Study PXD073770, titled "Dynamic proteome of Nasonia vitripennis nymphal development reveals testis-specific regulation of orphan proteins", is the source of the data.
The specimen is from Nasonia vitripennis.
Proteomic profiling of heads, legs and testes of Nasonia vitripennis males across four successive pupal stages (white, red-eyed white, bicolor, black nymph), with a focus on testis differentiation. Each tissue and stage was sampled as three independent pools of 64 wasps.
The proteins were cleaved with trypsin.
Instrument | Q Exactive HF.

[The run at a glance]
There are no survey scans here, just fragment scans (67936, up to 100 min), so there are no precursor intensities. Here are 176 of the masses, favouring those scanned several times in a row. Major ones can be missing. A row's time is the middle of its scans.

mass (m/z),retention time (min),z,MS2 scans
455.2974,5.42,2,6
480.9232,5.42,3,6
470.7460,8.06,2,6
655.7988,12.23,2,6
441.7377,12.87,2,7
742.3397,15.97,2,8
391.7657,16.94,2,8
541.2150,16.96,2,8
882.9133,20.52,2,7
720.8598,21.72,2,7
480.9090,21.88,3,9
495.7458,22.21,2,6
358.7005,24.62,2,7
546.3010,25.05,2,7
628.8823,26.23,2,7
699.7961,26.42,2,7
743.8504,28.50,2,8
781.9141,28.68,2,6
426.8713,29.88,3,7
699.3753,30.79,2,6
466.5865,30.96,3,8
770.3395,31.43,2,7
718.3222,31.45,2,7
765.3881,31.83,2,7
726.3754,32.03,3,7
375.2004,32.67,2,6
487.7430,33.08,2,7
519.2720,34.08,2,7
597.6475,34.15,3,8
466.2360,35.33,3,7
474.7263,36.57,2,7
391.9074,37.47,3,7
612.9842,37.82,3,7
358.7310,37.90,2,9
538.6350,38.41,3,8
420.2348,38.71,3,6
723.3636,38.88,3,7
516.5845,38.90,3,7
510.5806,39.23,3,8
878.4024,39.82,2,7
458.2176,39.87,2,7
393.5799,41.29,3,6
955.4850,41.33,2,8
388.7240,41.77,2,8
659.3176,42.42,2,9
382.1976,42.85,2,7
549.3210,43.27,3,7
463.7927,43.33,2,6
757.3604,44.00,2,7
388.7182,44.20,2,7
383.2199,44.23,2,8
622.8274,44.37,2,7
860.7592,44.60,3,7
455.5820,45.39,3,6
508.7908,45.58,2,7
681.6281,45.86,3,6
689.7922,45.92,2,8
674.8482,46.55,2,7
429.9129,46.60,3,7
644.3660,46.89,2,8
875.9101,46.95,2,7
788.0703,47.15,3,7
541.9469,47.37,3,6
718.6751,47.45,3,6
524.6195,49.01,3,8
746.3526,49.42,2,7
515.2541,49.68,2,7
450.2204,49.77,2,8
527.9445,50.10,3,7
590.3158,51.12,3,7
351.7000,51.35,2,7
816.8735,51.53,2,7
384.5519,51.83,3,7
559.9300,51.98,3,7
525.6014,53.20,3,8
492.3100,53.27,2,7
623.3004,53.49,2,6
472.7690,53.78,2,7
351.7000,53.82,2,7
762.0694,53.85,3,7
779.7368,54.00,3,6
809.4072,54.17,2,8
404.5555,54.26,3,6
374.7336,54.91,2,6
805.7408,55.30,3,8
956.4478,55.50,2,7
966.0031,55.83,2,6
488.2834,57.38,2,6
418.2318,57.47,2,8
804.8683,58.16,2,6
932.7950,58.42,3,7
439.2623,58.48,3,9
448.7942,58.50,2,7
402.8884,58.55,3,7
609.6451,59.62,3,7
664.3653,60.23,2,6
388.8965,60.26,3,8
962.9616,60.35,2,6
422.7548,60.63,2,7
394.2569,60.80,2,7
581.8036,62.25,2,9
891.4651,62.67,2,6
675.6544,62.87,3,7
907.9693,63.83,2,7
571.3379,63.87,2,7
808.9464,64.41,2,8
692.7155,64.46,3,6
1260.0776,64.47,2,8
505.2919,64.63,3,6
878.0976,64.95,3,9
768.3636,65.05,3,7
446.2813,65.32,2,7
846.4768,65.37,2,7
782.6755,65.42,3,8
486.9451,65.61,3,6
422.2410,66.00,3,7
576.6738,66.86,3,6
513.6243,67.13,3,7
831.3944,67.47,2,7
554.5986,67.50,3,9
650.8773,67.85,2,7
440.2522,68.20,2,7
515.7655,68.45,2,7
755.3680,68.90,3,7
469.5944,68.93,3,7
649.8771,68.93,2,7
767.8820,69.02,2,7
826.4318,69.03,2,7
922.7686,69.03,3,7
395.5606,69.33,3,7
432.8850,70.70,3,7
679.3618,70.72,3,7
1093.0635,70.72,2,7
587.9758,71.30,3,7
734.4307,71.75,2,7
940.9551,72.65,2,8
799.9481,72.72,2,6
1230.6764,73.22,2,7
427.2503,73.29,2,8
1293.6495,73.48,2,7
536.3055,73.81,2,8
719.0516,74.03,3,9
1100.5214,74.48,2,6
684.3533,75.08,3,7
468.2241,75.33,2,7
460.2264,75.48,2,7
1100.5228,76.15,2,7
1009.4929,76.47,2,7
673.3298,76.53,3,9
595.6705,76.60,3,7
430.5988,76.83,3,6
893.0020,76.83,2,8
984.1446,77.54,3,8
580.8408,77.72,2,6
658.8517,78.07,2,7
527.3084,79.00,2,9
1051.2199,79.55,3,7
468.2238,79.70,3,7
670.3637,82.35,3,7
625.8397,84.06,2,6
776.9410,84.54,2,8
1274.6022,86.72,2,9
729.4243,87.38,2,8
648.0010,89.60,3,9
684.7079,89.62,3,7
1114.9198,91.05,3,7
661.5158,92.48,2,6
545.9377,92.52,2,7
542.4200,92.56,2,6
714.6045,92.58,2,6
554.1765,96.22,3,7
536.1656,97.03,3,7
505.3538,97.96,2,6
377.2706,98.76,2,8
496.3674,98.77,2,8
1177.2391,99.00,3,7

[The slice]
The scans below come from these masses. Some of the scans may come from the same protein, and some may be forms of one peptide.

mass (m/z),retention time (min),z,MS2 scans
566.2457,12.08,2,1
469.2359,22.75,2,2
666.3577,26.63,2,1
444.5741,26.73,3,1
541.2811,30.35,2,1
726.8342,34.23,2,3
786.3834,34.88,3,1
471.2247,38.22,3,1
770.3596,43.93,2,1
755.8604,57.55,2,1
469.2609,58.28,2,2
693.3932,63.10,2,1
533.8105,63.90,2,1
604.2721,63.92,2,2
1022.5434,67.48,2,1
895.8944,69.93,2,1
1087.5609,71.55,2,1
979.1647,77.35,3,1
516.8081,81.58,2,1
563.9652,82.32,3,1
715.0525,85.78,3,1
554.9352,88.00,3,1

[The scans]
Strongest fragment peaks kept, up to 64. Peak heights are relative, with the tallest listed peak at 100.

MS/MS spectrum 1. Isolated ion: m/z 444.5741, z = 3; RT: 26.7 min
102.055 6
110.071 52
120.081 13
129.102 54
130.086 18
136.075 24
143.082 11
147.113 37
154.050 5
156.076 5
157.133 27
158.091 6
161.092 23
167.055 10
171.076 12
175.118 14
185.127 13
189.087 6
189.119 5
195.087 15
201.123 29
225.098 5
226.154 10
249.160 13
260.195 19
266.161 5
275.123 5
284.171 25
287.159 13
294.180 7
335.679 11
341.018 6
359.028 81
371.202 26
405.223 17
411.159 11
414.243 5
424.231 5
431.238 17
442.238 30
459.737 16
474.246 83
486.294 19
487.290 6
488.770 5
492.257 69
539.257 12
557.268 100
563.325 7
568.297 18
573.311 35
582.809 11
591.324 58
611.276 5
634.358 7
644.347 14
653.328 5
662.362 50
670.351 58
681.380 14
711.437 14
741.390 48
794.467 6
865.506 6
Proposed sequence: HGPISVAIDASHK, 99%
Protein: Uncharacterized protein (100119862, A0A7M7GAV4)
Peak labels: 147.11 y1, 284.17 y2, 371.20 y3, 442.24 y4, 557.27 y5, 670.35 y6, 335.68 y6++, 741.39 y7, 195.09 b2, 405.22 b4, 492.26 b5, 591.32 b6, 662.36 b7, 129.10 y1-H2O, 130.09 y1-NH3, 266.16 y2-H2O, 424.23 y4-H2O, 539.26 y5-H2O, 653.33 y6-NH3, 474.25 b5-H2O, 573.31 b6-H2O, 287.16 b6-H2O++, 644.35 b7-H2O, 563.33 a6, 157.13 int. AI-CO, 185.13 int. AI, 201.12 int. IS, 225.10 int. SH, 411.16 int. DASH, 110.07 Imm-H

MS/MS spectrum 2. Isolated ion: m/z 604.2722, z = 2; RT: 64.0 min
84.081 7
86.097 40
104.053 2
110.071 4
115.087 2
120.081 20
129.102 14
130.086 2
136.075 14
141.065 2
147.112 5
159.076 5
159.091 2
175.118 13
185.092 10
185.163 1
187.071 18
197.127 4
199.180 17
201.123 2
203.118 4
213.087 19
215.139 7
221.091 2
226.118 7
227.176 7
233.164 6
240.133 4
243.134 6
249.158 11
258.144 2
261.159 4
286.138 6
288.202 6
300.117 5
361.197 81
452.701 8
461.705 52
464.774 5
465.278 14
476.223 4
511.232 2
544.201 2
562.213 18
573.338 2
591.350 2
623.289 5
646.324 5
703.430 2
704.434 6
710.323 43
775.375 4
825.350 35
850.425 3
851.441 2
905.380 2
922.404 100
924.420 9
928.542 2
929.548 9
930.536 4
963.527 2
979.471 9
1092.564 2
Proposed sequence: ADVPDSFDWR, 99%
Protein: Uncharacterized protein (100119862, A0A7M7GAV4)
Peak labels: 175.12 y1, 361.20 y2, 476.22 y3, 623.29 y4, 710.32 y5, 825.35 y6, 922.40 y7, 461.71 y7++, 187.07 b2, 286.14 b3, 905.38 y7-NH3, 452.70 y7-H2O++, 159.08 a2, 258.14 a3, 185.09 int. PD-CO, 197.13 int. VP, 213.09 int. PD, 300.12 int. PDS, 562.21 int. PDSFD, 120.08 Imm-F, 159.09 Imm-W

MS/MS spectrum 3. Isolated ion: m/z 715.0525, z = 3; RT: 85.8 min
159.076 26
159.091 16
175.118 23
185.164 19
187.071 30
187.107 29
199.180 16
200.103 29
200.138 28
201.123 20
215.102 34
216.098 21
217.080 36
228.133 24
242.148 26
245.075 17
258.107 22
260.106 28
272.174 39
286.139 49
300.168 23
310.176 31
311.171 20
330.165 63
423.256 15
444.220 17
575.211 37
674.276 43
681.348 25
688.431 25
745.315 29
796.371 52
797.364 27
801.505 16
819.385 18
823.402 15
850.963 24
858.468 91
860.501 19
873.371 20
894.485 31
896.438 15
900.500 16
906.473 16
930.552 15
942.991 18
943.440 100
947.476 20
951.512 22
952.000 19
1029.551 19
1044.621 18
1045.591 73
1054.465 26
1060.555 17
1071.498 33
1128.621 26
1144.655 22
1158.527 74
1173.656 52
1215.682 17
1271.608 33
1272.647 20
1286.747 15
Proposed sequence: AGLNSGDELIEAIKITLEEK, 90%
Protein: GCS light chain (100120263, A0A7M7G4I6)
Peak labels: 860.50 y7, 1044.62 y9, 1173.66 y10, 1286.75 y11, 850.96 y15++, 894.49 y16++, 242.15 b3, 942.99 y17-NH3++
Probably mixed in: DAMQEVAQLSQFDEELYK, 3+, precursor 715.33. Ions: 187.07 b2, 310.18 y2, 423.26 y3, 575.21 b5, 674.28 b6, 745.32 b7, 796.37 y6, 873.37 b8, 943.44 y7, 1071.50 y8, 1158.53 y9, 1271.61 y10

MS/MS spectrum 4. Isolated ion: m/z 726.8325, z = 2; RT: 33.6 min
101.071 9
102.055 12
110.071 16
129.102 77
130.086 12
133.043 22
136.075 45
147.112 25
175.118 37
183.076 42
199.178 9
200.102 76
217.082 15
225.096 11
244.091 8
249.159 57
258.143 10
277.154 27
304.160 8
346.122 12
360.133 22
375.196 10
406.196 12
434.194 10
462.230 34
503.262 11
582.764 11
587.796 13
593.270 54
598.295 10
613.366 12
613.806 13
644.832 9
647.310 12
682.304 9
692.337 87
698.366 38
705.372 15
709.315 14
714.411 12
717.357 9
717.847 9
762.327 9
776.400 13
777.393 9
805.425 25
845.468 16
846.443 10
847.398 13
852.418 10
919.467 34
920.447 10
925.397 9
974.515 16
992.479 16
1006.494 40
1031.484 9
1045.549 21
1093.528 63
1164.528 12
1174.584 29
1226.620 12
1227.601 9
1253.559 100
Proposed sequence: AQC[+57.0215]SSNIVMSAER, 99%
Protein: AP-1 complex subunit gamma (A0A7M7M1Q0)
Peak labels: 175.12 y1, 304.16 y2, 375.20 y3, 462.23 y4, 593.27 y5, 692.34 y6, 805.43 y7, 919.47 y8, 1006.49 y9, 1093.53 y10, 1253.56 y11, 200.10 b2, 360.13 b3, 682.30 y12-H2O++, 183.08 b2-NH3, 101.07 Imm-Q, 102.06 Imm-E, 133.04 Imm-C(cam)

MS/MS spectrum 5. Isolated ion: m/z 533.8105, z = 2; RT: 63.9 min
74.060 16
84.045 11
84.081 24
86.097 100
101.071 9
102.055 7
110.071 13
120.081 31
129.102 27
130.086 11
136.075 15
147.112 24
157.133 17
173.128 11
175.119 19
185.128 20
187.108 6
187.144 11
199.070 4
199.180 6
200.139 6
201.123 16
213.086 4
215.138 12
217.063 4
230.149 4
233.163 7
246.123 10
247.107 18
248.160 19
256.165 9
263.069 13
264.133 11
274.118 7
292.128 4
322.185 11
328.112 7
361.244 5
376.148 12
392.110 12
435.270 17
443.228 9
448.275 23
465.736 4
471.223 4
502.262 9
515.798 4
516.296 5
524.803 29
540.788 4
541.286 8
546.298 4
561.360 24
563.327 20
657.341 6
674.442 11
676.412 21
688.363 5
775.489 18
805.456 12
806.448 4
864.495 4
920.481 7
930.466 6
Proposed sequence: QYTLLSLTK, 99%
Protein: AP-1 complex subunit gamma (A0A7M7M1Q0)
Peak labels: 147.11 y1, 248.16 y2, 361.24 y3, 448.28 y4, 561.36 y5, 674.44 y6, 775.49 y7, 292.13 b2, 129.10 y1-H2O, 130.09 y1-NH3, 230.15 y2-H2O, 274.12 b2-H2O, 376.15 b3-NH3, 688.36 b6-H2O, 101.07 a1, 264.13 a2, 524.80 precursor-H2O++, 74.06 Imm-T, 84.05 Imm-Q-NH3, 84.08 Imm-K-NH3, 86.10 Imm-L/I, 136.08 Imm-Y
Probably mixed in: M[+15.9949]DELQLFR, 2+, precursor 534.26. Ions: 175.12 y1, 263.07 b2, 322.19 y2, 392.11 b3, 435.27 y3, 563.33 y4, 676.41 y5, 805.46 y6, 920.48 y7

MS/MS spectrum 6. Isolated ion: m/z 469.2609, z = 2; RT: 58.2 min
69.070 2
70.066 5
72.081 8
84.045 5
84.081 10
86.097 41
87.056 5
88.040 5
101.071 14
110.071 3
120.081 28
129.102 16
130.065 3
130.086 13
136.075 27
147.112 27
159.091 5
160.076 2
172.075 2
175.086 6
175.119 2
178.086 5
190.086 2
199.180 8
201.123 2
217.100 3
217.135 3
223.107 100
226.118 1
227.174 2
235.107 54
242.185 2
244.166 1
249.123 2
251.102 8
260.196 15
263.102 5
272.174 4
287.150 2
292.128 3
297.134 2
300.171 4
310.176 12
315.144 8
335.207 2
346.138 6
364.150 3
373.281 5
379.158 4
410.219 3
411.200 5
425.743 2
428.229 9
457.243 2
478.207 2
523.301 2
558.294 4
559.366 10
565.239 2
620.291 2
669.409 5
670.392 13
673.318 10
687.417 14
Proposed sequence: SYQWIIK, 99%
Protein: Uncharacterized protein (100119862, A0A7M7GAV4)
Peak labels: 147.11 y1, 260.20 y2, 373.28 y3, 687.42 y5, 425.74 y6++, 251.10 b2, 379.16 b3, 565.24 b4, 129.10 y1-H2O, 130.09 y1-NH3, 242.19 y2-H2O, 670.39 y5-NH3, 223.11 a2, 199.18 int. II-CO, 227.17 int. II, 272.17 int. WI-CO, 287.15 int. QW-CO, 292.13 int. YQ, 300.17 int. WI, 315.14 int. QW, 428.23 int. QWI, 478.21 int. YQW, 84.05 Imm-Q-NH3, 84.08 Imm-K-NH3, 86.10 Imm-L/I, 101.07 Imm-Q, 136.08 Imm-Y, 159.09 Imm-W

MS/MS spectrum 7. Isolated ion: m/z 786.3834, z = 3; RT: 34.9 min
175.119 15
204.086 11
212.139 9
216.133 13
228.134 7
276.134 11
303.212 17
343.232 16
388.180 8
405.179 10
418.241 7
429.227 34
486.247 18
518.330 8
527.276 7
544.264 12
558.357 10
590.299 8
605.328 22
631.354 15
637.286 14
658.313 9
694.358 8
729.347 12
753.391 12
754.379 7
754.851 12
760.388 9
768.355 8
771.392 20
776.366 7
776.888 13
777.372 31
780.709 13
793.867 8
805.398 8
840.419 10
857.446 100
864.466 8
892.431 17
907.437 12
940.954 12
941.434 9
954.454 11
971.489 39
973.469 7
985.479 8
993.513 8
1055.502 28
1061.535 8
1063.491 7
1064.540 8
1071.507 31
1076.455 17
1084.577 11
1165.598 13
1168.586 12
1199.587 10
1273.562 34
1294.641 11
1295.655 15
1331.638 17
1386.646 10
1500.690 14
Proposed sequence: SKGDGVNISNGEDINPENVDRK, 99%
Protein: GCS light chain (100120263, A0A7M7G4I6)
Peak labels: 303.21 y2, 418.24 y3, 631.35 y5, 760.39 y6, 857.45 y7, 429.23 y7++, 971.49 y8, 486.25 y8++, 1084.58 y9, 1199.59 y10, 793.87 y14++, 907.44 y16++, 985.48 y18++, 1071.51 y20++, 216.13 b2, 388.18 b4, 544.26 b6, 658.31 b7, 771.39 b8, 1273.56 b13, 637.29 b13++, 1386.65 b14, 1500.69 b15, 753.39 b8-H2O, 754.38 b8-NH3, 840.42 b9-H2O, 954.45 b10-H2O, 780.71 precursor-NH3+++, 228.13 int. NI

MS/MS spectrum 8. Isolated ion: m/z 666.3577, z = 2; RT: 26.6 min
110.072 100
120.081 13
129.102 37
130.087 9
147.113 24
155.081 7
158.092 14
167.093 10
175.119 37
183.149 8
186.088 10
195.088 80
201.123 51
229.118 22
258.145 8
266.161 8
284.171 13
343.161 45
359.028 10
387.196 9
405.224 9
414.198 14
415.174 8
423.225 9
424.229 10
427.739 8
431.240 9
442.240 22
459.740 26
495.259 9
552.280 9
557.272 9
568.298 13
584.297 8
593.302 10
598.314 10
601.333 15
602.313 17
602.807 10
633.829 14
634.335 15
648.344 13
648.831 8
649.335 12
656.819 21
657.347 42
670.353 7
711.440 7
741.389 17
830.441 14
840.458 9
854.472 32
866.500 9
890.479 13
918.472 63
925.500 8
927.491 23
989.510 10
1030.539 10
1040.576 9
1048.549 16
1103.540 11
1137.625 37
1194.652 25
The same neutral mass as scan 1, in a different charge state and at about the same time. The peaks in common include that scan's b2, b4, y1, y2, y4, y5, y6 and y7.
Proposed sequence: HGPISVAIDASHK, 99%
Protein: Uncharacterized protein (100119862, A0A7M7GAV4)
Peak labels: 147.11 y1, 284.17 y2, 442.24 y4, 557.27 y5, 670.35 y6, 741.39 y7, 840.46 y8, 927.49 y9, 1040.58 y10, 1137.63 y11, 1194.65 y12, 195.09 b2, 405.22 b4, 890.48 b9, 1048.55 b11, 593.30 b12++, 129.10 y1-H2O, 130.09 y1-NH3, 266.16 y2-H2O, 424.23 y4-H2O, 1030.54 b11-H2O, 584.30 b12-H2O++, 167.09 a2, 657.35 precursor-H2O++, 155.08 int. GP, 201.12 int. IS, 258.15 int. SVA, 110.07 Imm-H
Probably mixed in: DINAPEEM[+15.9949]KIR, 2+, precursor 666.34. Ions: 175.12 y1, 229.12 b2, 343.16 b3, 414.20 b4, 918.47 y7, 989.51 y8

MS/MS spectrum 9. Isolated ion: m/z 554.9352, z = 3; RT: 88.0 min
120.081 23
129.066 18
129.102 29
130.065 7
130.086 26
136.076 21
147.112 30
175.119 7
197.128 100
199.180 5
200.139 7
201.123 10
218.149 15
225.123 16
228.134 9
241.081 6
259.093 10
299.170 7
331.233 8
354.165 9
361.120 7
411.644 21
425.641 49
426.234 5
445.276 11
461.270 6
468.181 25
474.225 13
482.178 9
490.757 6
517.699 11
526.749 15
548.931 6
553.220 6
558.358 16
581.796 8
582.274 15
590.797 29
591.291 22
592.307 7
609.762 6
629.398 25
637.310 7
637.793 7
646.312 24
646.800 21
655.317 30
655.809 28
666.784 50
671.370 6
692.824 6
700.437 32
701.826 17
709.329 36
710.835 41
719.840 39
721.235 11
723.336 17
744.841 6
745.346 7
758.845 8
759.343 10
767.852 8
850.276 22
Proposed sequence: EEDSVWRC[+57.0215]RNIAK, 90%
Protein: AP-1 complex subunit gamma (A0A7M7M1Q0)
Peak labels: 147.11 y1, 218.15 y2, 331.23 y3, 445.28 y4, 259.09 b2, 609.76 b9++, 666.78 b10++, 723.34 b11++, 758.85 b12++, 129.10 y1-H2O, 130.09 y1-NH3, 200.14 y2-H2O, 201.12 y2-NH3, 241.08 b2-H2O, 548.93 precursor-H2O+++, 759.34 b12++ isotope

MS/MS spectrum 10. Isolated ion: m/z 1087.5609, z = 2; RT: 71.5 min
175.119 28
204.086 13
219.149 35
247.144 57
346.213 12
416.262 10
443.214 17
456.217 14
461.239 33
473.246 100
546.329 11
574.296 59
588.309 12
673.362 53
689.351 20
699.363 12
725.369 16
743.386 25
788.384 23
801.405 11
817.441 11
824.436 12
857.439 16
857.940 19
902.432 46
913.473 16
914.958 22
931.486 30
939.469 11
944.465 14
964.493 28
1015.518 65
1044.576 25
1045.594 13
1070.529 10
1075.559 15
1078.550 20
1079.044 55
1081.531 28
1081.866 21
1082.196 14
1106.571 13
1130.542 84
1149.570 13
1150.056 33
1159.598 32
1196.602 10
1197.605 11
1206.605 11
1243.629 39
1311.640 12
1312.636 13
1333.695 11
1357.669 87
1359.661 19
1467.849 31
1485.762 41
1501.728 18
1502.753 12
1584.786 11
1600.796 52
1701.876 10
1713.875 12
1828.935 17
Proposed sequence: FVVDLDKNIDINDVTPNSR, 99%
Protein: 26S proteasome regulatory subunit 8 (100114873, A0A7M7G9G9)
Peak labels: 175.12 y1, 473.25 y4, 574.30 y5, 673.36 y6, 788.38 y7, 902.43 y8, 1015.52 y9, 1130.54 y10, 1243.63 y11, 1357.67 y12, 1485.76 y13, 743.39 y13++, 1713.88 y15, 857.44 y15++, 914.96 y16++, 964.49 y17++, 247.14 b2, 346.21 b3, 461.24 b4, 689.35 b6, 817.44 b7, 931.49 b8, 1044.58 b9, 1159.60 b10, 1701.88 b15, 456.22 y4-NH3, 913.47 b8-H2O, 219.15 a2, 1078.55 precursor-H2O++, 1079.04 precursor-NH3++, 443.21 int. VDLD, 857.94 y15++ isotope

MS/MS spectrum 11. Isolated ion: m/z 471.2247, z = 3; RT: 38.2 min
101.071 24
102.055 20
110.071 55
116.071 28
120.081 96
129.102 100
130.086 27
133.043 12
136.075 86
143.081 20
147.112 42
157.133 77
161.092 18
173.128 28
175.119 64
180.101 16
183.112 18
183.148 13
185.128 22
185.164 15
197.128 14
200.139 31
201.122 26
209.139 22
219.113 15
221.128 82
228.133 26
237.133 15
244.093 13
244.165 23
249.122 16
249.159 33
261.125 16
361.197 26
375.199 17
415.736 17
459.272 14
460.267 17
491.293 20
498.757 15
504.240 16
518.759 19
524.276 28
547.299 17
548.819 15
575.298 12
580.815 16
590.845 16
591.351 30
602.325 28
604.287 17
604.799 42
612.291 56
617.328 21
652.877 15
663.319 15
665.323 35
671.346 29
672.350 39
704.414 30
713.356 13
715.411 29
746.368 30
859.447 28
Proposed sequence: STFREEDSVWR, 99%
Protein: AP-1 complex subunit gamma (A0A7M7M1Q0)
Peak labels: 175.12 y1, 361.20 y2, 460.27 y3, 547.30 y4, 612.29 y9++, 161.09 a2, 102.06 Imm-E, 120.08 Imm-F

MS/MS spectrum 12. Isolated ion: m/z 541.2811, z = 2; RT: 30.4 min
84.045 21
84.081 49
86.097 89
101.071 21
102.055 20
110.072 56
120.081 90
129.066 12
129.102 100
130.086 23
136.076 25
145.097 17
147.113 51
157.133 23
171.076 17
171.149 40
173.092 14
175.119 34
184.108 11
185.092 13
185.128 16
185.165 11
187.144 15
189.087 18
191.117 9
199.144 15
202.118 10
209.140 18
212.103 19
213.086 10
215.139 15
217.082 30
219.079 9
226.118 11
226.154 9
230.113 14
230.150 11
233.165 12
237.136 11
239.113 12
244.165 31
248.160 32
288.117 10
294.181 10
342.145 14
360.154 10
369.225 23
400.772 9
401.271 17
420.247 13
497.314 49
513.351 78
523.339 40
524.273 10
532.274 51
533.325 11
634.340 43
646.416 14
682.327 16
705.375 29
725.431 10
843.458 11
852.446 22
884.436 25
Proposed sequence: QTFAGSEITK, 99%
Protein: ZP domain-containing protein (A0A7M7PYT3)
Peak labels: 147.11 y1, 248.16 y2, 634.34 y6, 705.38 y7, 852.45 y8, 230.11 b2, 129.10 y1-H2O, 130.09 y1-NH3, 230.15 y2-H2O, 212.10 b2-H2O, 213.09 b2-NH3, 360.15 b3-NH3, 101.07 a1, 202.12 a2, 532.27 precursor-H2O++, 84.05 Imm-E-H2O, 84.08 Imm-K-NH3, 86.10 Imm-L/I, 102.06 Imm-E, 120.08 Imm-F

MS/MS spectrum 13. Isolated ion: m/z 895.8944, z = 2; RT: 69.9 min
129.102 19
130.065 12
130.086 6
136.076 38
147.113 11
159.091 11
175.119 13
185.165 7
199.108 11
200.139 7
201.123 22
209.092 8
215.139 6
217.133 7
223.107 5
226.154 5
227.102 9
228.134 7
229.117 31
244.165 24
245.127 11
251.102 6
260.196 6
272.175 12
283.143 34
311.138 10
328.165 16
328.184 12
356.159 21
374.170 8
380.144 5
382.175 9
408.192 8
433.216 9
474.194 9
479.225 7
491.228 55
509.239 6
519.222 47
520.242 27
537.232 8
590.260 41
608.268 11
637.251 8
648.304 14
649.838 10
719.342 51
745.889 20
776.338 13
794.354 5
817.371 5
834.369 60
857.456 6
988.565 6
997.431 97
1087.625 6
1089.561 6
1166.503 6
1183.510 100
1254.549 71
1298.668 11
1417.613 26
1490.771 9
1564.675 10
Proposed sequence: EPFYAWYDAQSGNSR, 99%
Protein: Uncharacterized protein (100119862, A0A7M7GAV4)
Peak labels: 175.12 y1, 433.22 y4, 520.24 y5, 648.30 y6, 719.34 y7, 834.37 y8, 997.43 y9, 1183.51 y10, 1254.55 y11, 1417.61 y12, 1564.68 y13, 227.10 b2, 374.17 b3, 537.23 b4, 608.27 b5, 794.35 b6, 245.13 y2-NH3, 209.09 b2-H2O, 356.16 b3-H2O, 519.22 b4-H2O, 590.26 b5-H2O, 776.34 b6-H2O, 199.11 a2, 509.24 a4, 283.14 int. FY-CO, 311.14 int. FY, 382.18 int. FYA, 408.19 int. PFY, 479.23 int. PFYA, 136.08 Imm-Y, 159.09 Imm-W

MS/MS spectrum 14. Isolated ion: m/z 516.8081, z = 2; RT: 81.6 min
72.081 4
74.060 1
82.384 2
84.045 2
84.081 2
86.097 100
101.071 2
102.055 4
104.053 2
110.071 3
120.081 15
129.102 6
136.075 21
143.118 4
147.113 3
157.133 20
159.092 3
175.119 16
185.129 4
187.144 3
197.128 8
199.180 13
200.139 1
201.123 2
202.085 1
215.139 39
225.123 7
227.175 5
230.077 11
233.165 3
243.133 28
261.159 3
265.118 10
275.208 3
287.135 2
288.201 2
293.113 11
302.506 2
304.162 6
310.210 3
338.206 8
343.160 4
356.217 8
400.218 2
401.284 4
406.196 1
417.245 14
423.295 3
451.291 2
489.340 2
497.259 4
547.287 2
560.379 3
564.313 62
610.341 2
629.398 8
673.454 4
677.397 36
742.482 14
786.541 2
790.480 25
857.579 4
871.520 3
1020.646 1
Proposed sequence: ELLIFLER, 99%
Protein: AP-1 complex subunit gamma (A0A7M7M1Q0)
Peak labels: 175.12 y1, 304.16 y2, 417.25 y3, 564.31 y4, 677.40 y5, 790.48 y6, 243.13 b2, 356.22 b3, 287.14 y2-NH3, 400.22 y3-NH3, 547.29 y4-NH3, 225.12 b2-H2O, 338.21 b3-H2O, 451.29 b4-H2O, 102.06 a1, 215.14 a2, 199.18 int. LL-CO, 227.18 int. LL, 233.17 int. IF-CO, 261.16 int. IF, 84.05 Imm-E-H2O, 86.10 Imm-L/I, 120.08 Imm-F
Probably mixed in: YELIDILR, 2+, precursor 517.80. Ions: 288.20 y2, 293.11 b2, 401.28 y3, 406.20 b3, 629.40 y5, 742.48 y6, 871.52 y7

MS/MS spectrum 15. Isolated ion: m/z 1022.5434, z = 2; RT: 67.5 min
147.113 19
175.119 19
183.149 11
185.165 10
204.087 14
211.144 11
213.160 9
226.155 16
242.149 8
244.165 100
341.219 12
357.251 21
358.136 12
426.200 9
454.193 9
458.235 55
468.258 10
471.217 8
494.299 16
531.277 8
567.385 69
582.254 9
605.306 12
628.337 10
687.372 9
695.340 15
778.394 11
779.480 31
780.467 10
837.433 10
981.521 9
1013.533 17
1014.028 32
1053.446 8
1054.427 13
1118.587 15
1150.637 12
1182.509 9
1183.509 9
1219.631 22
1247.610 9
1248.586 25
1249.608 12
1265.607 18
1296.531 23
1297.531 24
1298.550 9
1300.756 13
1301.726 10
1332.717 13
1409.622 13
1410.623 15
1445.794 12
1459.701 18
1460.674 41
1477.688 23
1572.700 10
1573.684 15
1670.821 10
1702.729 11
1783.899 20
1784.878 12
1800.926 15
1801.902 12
Proposed sequence: QNDIQLLTHSDPDPILPK, 99%
Protein: GCS light chain (100120263, A0A7M7G4I6)
Peak labels: 147.11 y1, 244.17 y2, 357.25 y3, 567.39 y5, 779.48 y7, 981.52 y9, 1118.59 y10, 1219.63 y11, 1332.72 y12, 1445.79 y13, 358.14 b3, 471.22 b4, 1265.61 b11, 1477.69 b13, 1800.93 b16, 226.16 y2-H2O, 454.19 b4-NH3, 582.25 b5-NH3, 695.34 b6-NH3, 1247.61 b11-H2O, 1248.59 b11-NH3, 1459.70 b13-H2O, 1460.67 b13-NH3, 1670.82 b15-NH3, 1783.90 b16-NH3, 1013.53 precursor-H2O++, 1014.03 precursor-NH3++, 183.15 int. PI-CO, 211.14 int. PI, 242.15 int. IQ

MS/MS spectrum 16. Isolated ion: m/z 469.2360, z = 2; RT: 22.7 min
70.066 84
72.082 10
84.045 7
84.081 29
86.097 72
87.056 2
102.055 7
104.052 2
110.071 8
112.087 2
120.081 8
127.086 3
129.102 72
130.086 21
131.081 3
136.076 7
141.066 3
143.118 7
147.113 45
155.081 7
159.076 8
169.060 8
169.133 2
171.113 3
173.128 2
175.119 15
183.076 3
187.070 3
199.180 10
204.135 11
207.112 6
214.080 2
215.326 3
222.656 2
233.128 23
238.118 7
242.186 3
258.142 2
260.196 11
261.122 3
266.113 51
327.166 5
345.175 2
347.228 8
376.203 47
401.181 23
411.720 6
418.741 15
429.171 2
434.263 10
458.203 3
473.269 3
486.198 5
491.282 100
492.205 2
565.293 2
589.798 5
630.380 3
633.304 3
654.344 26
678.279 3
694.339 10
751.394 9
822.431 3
Proposed sequence: EGPYGSSIK, 99%
Protein: Uncharacterized protein (100119862, A0A7M7GAV4)
Peak labels: 147.11 y1, 260.20 y2, 347.23 y3, 434.26 y4, 491.28 y5, 654.34 y6, 751.39 y7, 376.20 y7++, 187.07 b2, 678.28 b7, 129.10 y1-H2O, 130.09 y1-NH3, 242.19 y2-H2O, 473.27 y5-H2O, 169.06 b2-H2O, 266.11 b3-H2O, 429.17 b4-H2O, 486.20 b5-H2O, 102.06 a1, 159.08 a2, 127.09 int. GP-CO, 155.08 int. GP, 233.13 int. PY-CO, 261.12 int. PY, 345.18 int. GSSI, 492.21 int. PYGSS, 70.07 Imm-P, 84.05 Imm-E-H2O, 84.08 Imm-K-NH3, 86.10 Imm-L/I, 136.08 Imm-Y

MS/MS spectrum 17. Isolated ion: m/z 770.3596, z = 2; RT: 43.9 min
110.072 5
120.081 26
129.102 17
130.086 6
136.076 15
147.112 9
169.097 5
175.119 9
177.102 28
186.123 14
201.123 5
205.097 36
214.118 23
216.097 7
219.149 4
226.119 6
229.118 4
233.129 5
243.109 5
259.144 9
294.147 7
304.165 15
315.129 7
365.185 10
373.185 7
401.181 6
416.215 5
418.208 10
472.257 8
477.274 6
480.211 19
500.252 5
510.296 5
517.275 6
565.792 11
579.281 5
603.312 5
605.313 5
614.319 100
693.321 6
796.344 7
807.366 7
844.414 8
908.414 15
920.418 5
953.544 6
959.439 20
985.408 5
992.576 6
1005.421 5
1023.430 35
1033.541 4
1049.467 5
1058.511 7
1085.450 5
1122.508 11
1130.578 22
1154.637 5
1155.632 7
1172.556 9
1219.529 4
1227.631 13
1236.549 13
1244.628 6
Proposed sequence: GFVNVDTNNVDAM[+15.9949]K, 99%
Protein: Uncharacterized protein (100119862, A0A7M7GAV4)
Peak labels: 147.11 y1, 294.15 y2, 365.19 y3, 480.21 y4, 579.28 y5, 693.32 y6, 807.37 y7, 908.41 y8, 1023.43 y9, 1122.51 y10, 1236.55 y11, 205.10 b2, 304.17 b3, 418.21 b4, 517.28 b5, 129.10 y1-H2O, 130.09 y1-NH3, 416.22 y4-CH4SO, 844.41 y8-CH4SO, 959.44 y9-CH4SO, 1005.42 y9-H2O, 1058.51 y10-CH4SO, 1172.56 y11-CH4SO, 1219.53 y11-NH3, 401.18 b4-NH3, 500.25 b5-NH3, 177.10 a2, 120.08 Imm-F

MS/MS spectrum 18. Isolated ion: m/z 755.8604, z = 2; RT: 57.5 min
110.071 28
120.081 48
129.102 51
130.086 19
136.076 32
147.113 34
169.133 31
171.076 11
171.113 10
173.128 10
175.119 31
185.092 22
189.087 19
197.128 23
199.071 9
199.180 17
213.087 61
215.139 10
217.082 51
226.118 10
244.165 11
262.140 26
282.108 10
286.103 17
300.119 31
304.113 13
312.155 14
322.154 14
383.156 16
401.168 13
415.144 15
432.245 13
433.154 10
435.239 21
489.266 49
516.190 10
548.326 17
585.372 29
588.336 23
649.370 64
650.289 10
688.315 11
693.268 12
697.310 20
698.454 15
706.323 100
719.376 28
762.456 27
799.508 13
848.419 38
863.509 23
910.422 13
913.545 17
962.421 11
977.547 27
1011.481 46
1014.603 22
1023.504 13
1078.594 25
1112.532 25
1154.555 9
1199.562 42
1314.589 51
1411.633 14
Proposed sequence: VPDSTYEMVGGLDK, 99%
Protein: 26S proteasome regulatory subunit 8 (100114873, A0A7M7G9G9)
Peak labels: 147.11 y1, 262.14 y2, 432.25 y4, 489.27 y5, 588.34 y6, 719.38 y7, 848.42 y8, 1011.48 y9, 1112.53 y10, 1199.56 y11, 1314.59 y12, 1411.63 y13, 706.32 y13++, 197.13 b2, 312.16 b3, 129.10 y1-H2O, 130.09 y1-NH3, 169.13 a2, 171.08 int. ST-H2O, 171.11 int. GL, 185.09 int. PD-CO, 189.09 int. ST, 213.09 int. PD, 282.11 int. PDS-H2O, 300.12 int. PDS, 401.17 int. PDST, 693.27 int. PDSTYE, 136.08 Imm-Y
Probably mixed in: TDSETNTITLLM[+15.9949]R, 2+, precursor 755.88. Ions: 175.12 y1, 217.08 b2, 304.11 b3, 322.15 y2, 433.15 b4, 435.24 y3, 548.33 y4, 649.37 y5, 762.46 y6, 977.55 y8, 1078.59 y9

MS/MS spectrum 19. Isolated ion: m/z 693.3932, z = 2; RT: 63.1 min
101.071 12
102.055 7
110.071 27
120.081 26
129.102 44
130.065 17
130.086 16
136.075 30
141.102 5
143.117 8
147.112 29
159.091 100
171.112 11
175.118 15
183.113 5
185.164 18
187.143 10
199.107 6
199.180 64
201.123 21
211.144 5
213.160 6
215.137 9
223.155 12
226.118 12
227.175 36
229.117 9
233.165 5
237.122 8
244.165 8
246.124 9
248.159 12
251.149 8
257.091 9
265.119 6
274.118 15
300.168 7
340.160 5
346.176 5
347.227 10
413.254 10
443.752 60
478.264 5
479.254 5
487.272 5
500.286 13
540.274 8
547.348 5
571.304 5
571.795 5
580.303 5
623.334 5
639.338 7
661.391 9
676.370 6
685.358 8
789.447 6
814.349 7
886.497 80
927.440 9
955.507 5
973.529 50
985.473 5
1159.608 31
Proposed sequence: LLWSPQNTVVTK, 99%
Protein: AP-1 complex subunit gamma (A0A7M7M1Q0)
Peak labels: 147.11 y1, 248.16 y2, 347.23 y3, 547.35 y5, 661.39 y6, 789.45 y7, 886.50 y8, 443.75 y8++, 973.53 y9, 487.27 y9++, 1159.61 y10, 580.30 y10++, 227.18 b2, 413.25 b3, 500.29 b4, 129.10 y1-H2O, 130.09 y1-NH3, 955.51 y9-H2O, 478.26 y9-H2O++, 571.30 y10-H2O++, 571.80 y10-NH3++, 199.18 a2, 183.11 int. TV-H2O, 201.12 int. TV, 226.12 int. PQ, 246.12 int. WS-CO, 274.12 int. WS, 300.17 int. LW, 340.16 int. PQN, 540.27 int. PQNTV, 101.07 Imm-Q, 159.09 Imm-W

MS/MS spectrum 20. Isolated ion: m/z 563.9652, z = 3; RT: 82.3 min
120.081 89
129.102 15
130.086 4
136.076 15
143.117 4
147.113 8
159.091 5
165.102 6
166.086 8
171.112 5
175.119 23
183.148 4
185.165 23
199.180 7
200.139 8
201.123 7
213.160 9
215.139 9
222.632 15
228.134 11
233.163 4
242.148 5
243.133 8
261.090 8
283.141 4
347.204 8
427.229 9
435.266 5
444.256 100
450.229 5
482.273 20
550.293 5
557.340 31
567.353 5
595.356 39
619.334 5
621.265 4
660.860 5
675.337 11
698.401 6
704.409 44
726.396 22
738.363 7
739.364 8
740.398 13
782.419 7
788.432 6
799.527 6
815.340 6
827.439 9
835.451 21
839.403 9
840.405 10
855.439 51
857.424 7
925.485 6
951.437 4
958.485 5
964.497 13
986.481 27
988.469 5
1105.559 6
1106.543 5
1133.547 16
Proposed sequence: RVPELMEMFLPATR, 99%
Protein: AP-1 complex subunit gamma (A0A7M7M1Q0)
Peak labels: 175.12 y1, 347.20 y3, 444.26 y4, 222.63 y4++, 557.34 y5, 704.41 y6, 835.45 y7, 964.50 y8, 482.27 b4, 595.36 b5, 726.40 b6, 855.44 b7, 986.48 b8, 1133.55 b9, 165.10 y3-H2O++, 427.23 y4-NH3, 120.08 b2-NH3++, 698.40 a6, 827.44 a7, 958.49 a8, 1105.56 a9, 215.14 int. EL-CO, 243.13 int. EL, 261.09 int. ME

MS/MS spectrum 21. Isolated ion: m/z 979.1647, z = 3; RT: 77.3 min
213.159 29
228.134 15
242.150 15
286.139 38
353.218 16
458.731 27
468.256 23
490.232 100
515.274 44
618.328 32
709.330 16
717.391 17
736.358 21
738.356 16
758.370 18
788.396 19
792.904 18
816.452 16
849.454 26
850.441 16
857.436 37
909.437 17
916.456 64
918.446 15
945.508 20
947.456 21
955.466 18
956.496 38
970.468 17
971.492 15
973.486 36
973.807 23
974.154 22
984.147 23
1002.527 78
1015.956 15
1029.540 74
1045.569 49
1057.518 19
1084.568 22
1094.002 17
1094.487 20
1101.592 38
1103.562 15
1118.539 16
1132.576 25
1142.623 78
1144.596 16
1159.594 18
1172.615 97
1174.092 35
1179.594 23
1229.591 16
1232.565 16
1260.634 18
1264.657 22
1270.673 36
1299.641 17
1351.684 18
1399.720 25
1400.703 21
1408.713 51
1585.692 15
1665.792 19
Proposed sequence: M[+15.9949]LREELQLLQEQGSYVGEVVKPMDK, 99%
Protein: 26S proteasome regulatory subunit 8 (100114873, A0A7M7G9G9)
Peak labels: 490.23 y4, 618.33 y5, 717.39 y6, 945.51 y8, 1002.53 y9, 1101.59 y10, 1264.66 y11, 1351.68 y12, 1408.71 y13, 788.40 b6, 916.46 b7, 458.73 b7++, 1029.54 b8, 515.27 b8++, 1142.62 b9, 1270.67 b10, 1399.72 b11, 792.90 b13++, 1159.59 b20++, 1084.57 y10-NH3, 909.44 b15-NH3++, 973.49 precursor-NH3+++, 242.15 int. LQ, 286.14 int. VGE

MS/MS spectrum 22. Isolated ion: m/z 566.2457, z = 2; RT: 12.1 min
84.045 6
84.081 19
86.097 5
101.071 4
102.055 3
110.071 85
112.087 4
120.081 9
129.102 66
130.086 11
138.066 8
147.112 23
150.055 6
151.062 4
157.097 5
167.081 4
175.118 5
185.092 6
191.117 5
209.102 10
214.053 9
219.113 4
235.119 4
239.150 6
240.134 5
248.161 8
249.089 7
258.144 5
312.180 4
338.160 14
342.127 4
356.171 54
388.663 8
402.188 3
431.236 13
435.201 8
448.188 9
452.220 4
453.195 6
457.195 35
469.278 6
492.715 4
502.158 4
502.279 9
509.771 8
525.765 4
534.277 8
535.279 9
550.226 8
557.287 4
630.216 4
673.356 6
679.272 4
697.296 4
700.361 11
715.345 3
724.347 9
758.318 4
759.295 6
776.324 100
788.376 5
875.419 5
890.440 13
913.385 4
Proposed sequence: FAHPEDC[+57.0215]QK, 99%
Protein: Chitin-binding type-2 domain-containing protein (A0A7M6W8F9)
Peak labels: 147.11 y1, 435.20 y3, 550.23 y4, 679.27 y5, 776.32 y6, 388.66 y6++, 913.39 y7, 457.20 y7++, 492.72 y8++, 219.11 b2, 356.17 b3, 697.30 b6, 129.10 y1-H2O, 130.09 y1-NH3, 258.14 y2-NH3, 758.32 y6-H2O, 759.30 y6-NH3, 448.19 y7-H2O++, 338.16 b3-H2O, 191.12 a2, 209.10 int. AH, 235.12 int. HP, 342.13 int. PED, 502.16 int. PEDC[+57.0215], 630.22 int. PEDC[+57.0215]Q, 84.05 Imm-E-H2O, 84.08 Imm-K-NH3, 101.07 Imm-Q, 102.06 Imm-E, 110.07 Imm-H, 120.08 Imm-F

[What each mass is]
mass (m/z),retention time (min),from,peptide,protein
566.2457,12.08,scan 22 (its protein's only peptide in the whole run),FAHPEDC[+57.0215]QK,Chitin-binding type-2 domain-containing protein (A0A7M6W8F9) (rests on one peptide)
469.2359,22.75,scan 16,EGPYGSSIK,Uncharacterized protein (A0A7M7GAV4)
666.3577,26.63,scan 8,HGPISVAIDASHK,Uncharacterized protein (A0A7M7GAV4)
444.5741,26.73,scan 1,HGPISVAIDASHK,Uncharacterized protein (A0A7M7GAV4)
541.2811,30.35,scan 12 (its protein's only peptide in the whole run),QTFAGSEITK,ZP domain-containing protein (A0A7M7PYT3) (rests on one peptide)
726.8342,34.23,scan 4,AQC[+57.0215]SSNIVMSAER,AP-1 complex subunit gamma (A0A7M7M1Q0)
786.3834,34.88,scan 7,SKGDGVNISNGEDINPENVDRK,GCS light chain (A0A7M7G4I6)
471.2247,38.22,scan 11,STFREEDSVWR,AP-1 complex subunit gamma (A0A7M7M1Q0)
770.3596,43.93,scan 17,GFVNVDTNNVDAM[+15.9949]K,Uncharacterized protein (A0A7M7GAV4)
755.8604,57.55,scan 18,VPDSTYEMVGGLDK,26S proteasome regulatory subunit 8 (A0A7M7G9G9)
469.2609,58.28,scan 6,SYQWIIK,Uncharacterized protein (A0A7M7GAV4)
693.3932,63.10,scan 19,LLWSPQNTVVTK,AP-1 complex subunit gamma (A0A7M7M1Q0)
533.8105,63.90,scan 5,QYTLLSLTK,AP-1 complex subunit gamma (A0A7M7M1Q0)
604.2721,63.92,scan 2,ADVPDSFDWR,Uncharacterized protein (A0A7M7GAV4)
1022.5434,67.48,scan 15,QNDIQLLTHSDPDPILPK,GCS light chain (A0A7M7G4I6)
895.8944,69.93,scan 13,EPFYAWYDAQSGNSR,Uncharacterized protein (A0A7M7GAV4)
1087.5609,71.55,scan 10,FVVDLDKNIDINDVTPNSR,26S proteasome regulatory subunit 8 (A0A7M7G9G9)
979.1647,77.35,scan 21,M[+15.9949]LREELQLLQEQGSYVGEVVKPMDK,26S proteasome regulatory subunit 8 (A0A7M7G9G9)
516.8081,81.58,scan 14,ELLIFLER,AP-1 complex subunit gamma (A0A7M7M1Q0)
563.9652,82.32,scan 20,RVPELMEMFLPATR,AP-1 complex subunit gamma (A0A7M7M1Q0)
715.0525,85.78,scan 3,AGLNSGDELIEAIKITLEEK,GCS light chain (A0A7M7G4I6)
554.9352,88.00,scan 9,EEDSVWRC[+57.0215]RNIAK,AP-1 complex subunit gamma (A0A7M7M1Q0)

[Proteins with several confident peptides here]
- Scans 1, 2, 6, 8, 13, 16 and 17: 6 peptides of Uncharacterized protein (100119862, A0A7M7GAV4). These scans cover residues 47-61, 77-85, 332-341, 406-412, 445-458 and 464-476 of its 553 residues.
- Scans 3, 7 and 15: 3 peptides of GCS light chain (100120263, A0A7M7G4I6). These scans cover residues 23-64 and 181-198 of its 240 residues.
- Scans 4, 5, 9, 11, 14, 19 and 20: 7 peptides of AP-1 complex subunit gamma (A0A7M7M1Q0). These scans cover residues 68-84, 199-212, 422-429, 436-448 and 553-573 of its 881 residues.
- Scans 10, 18 and 21: 3 peptides of 26S proteasome regulatory subunit 8 (100114873, A0A7M7G9G9). These scans cover residues 57-81, 94-112 and 142-155 of its 405 residues.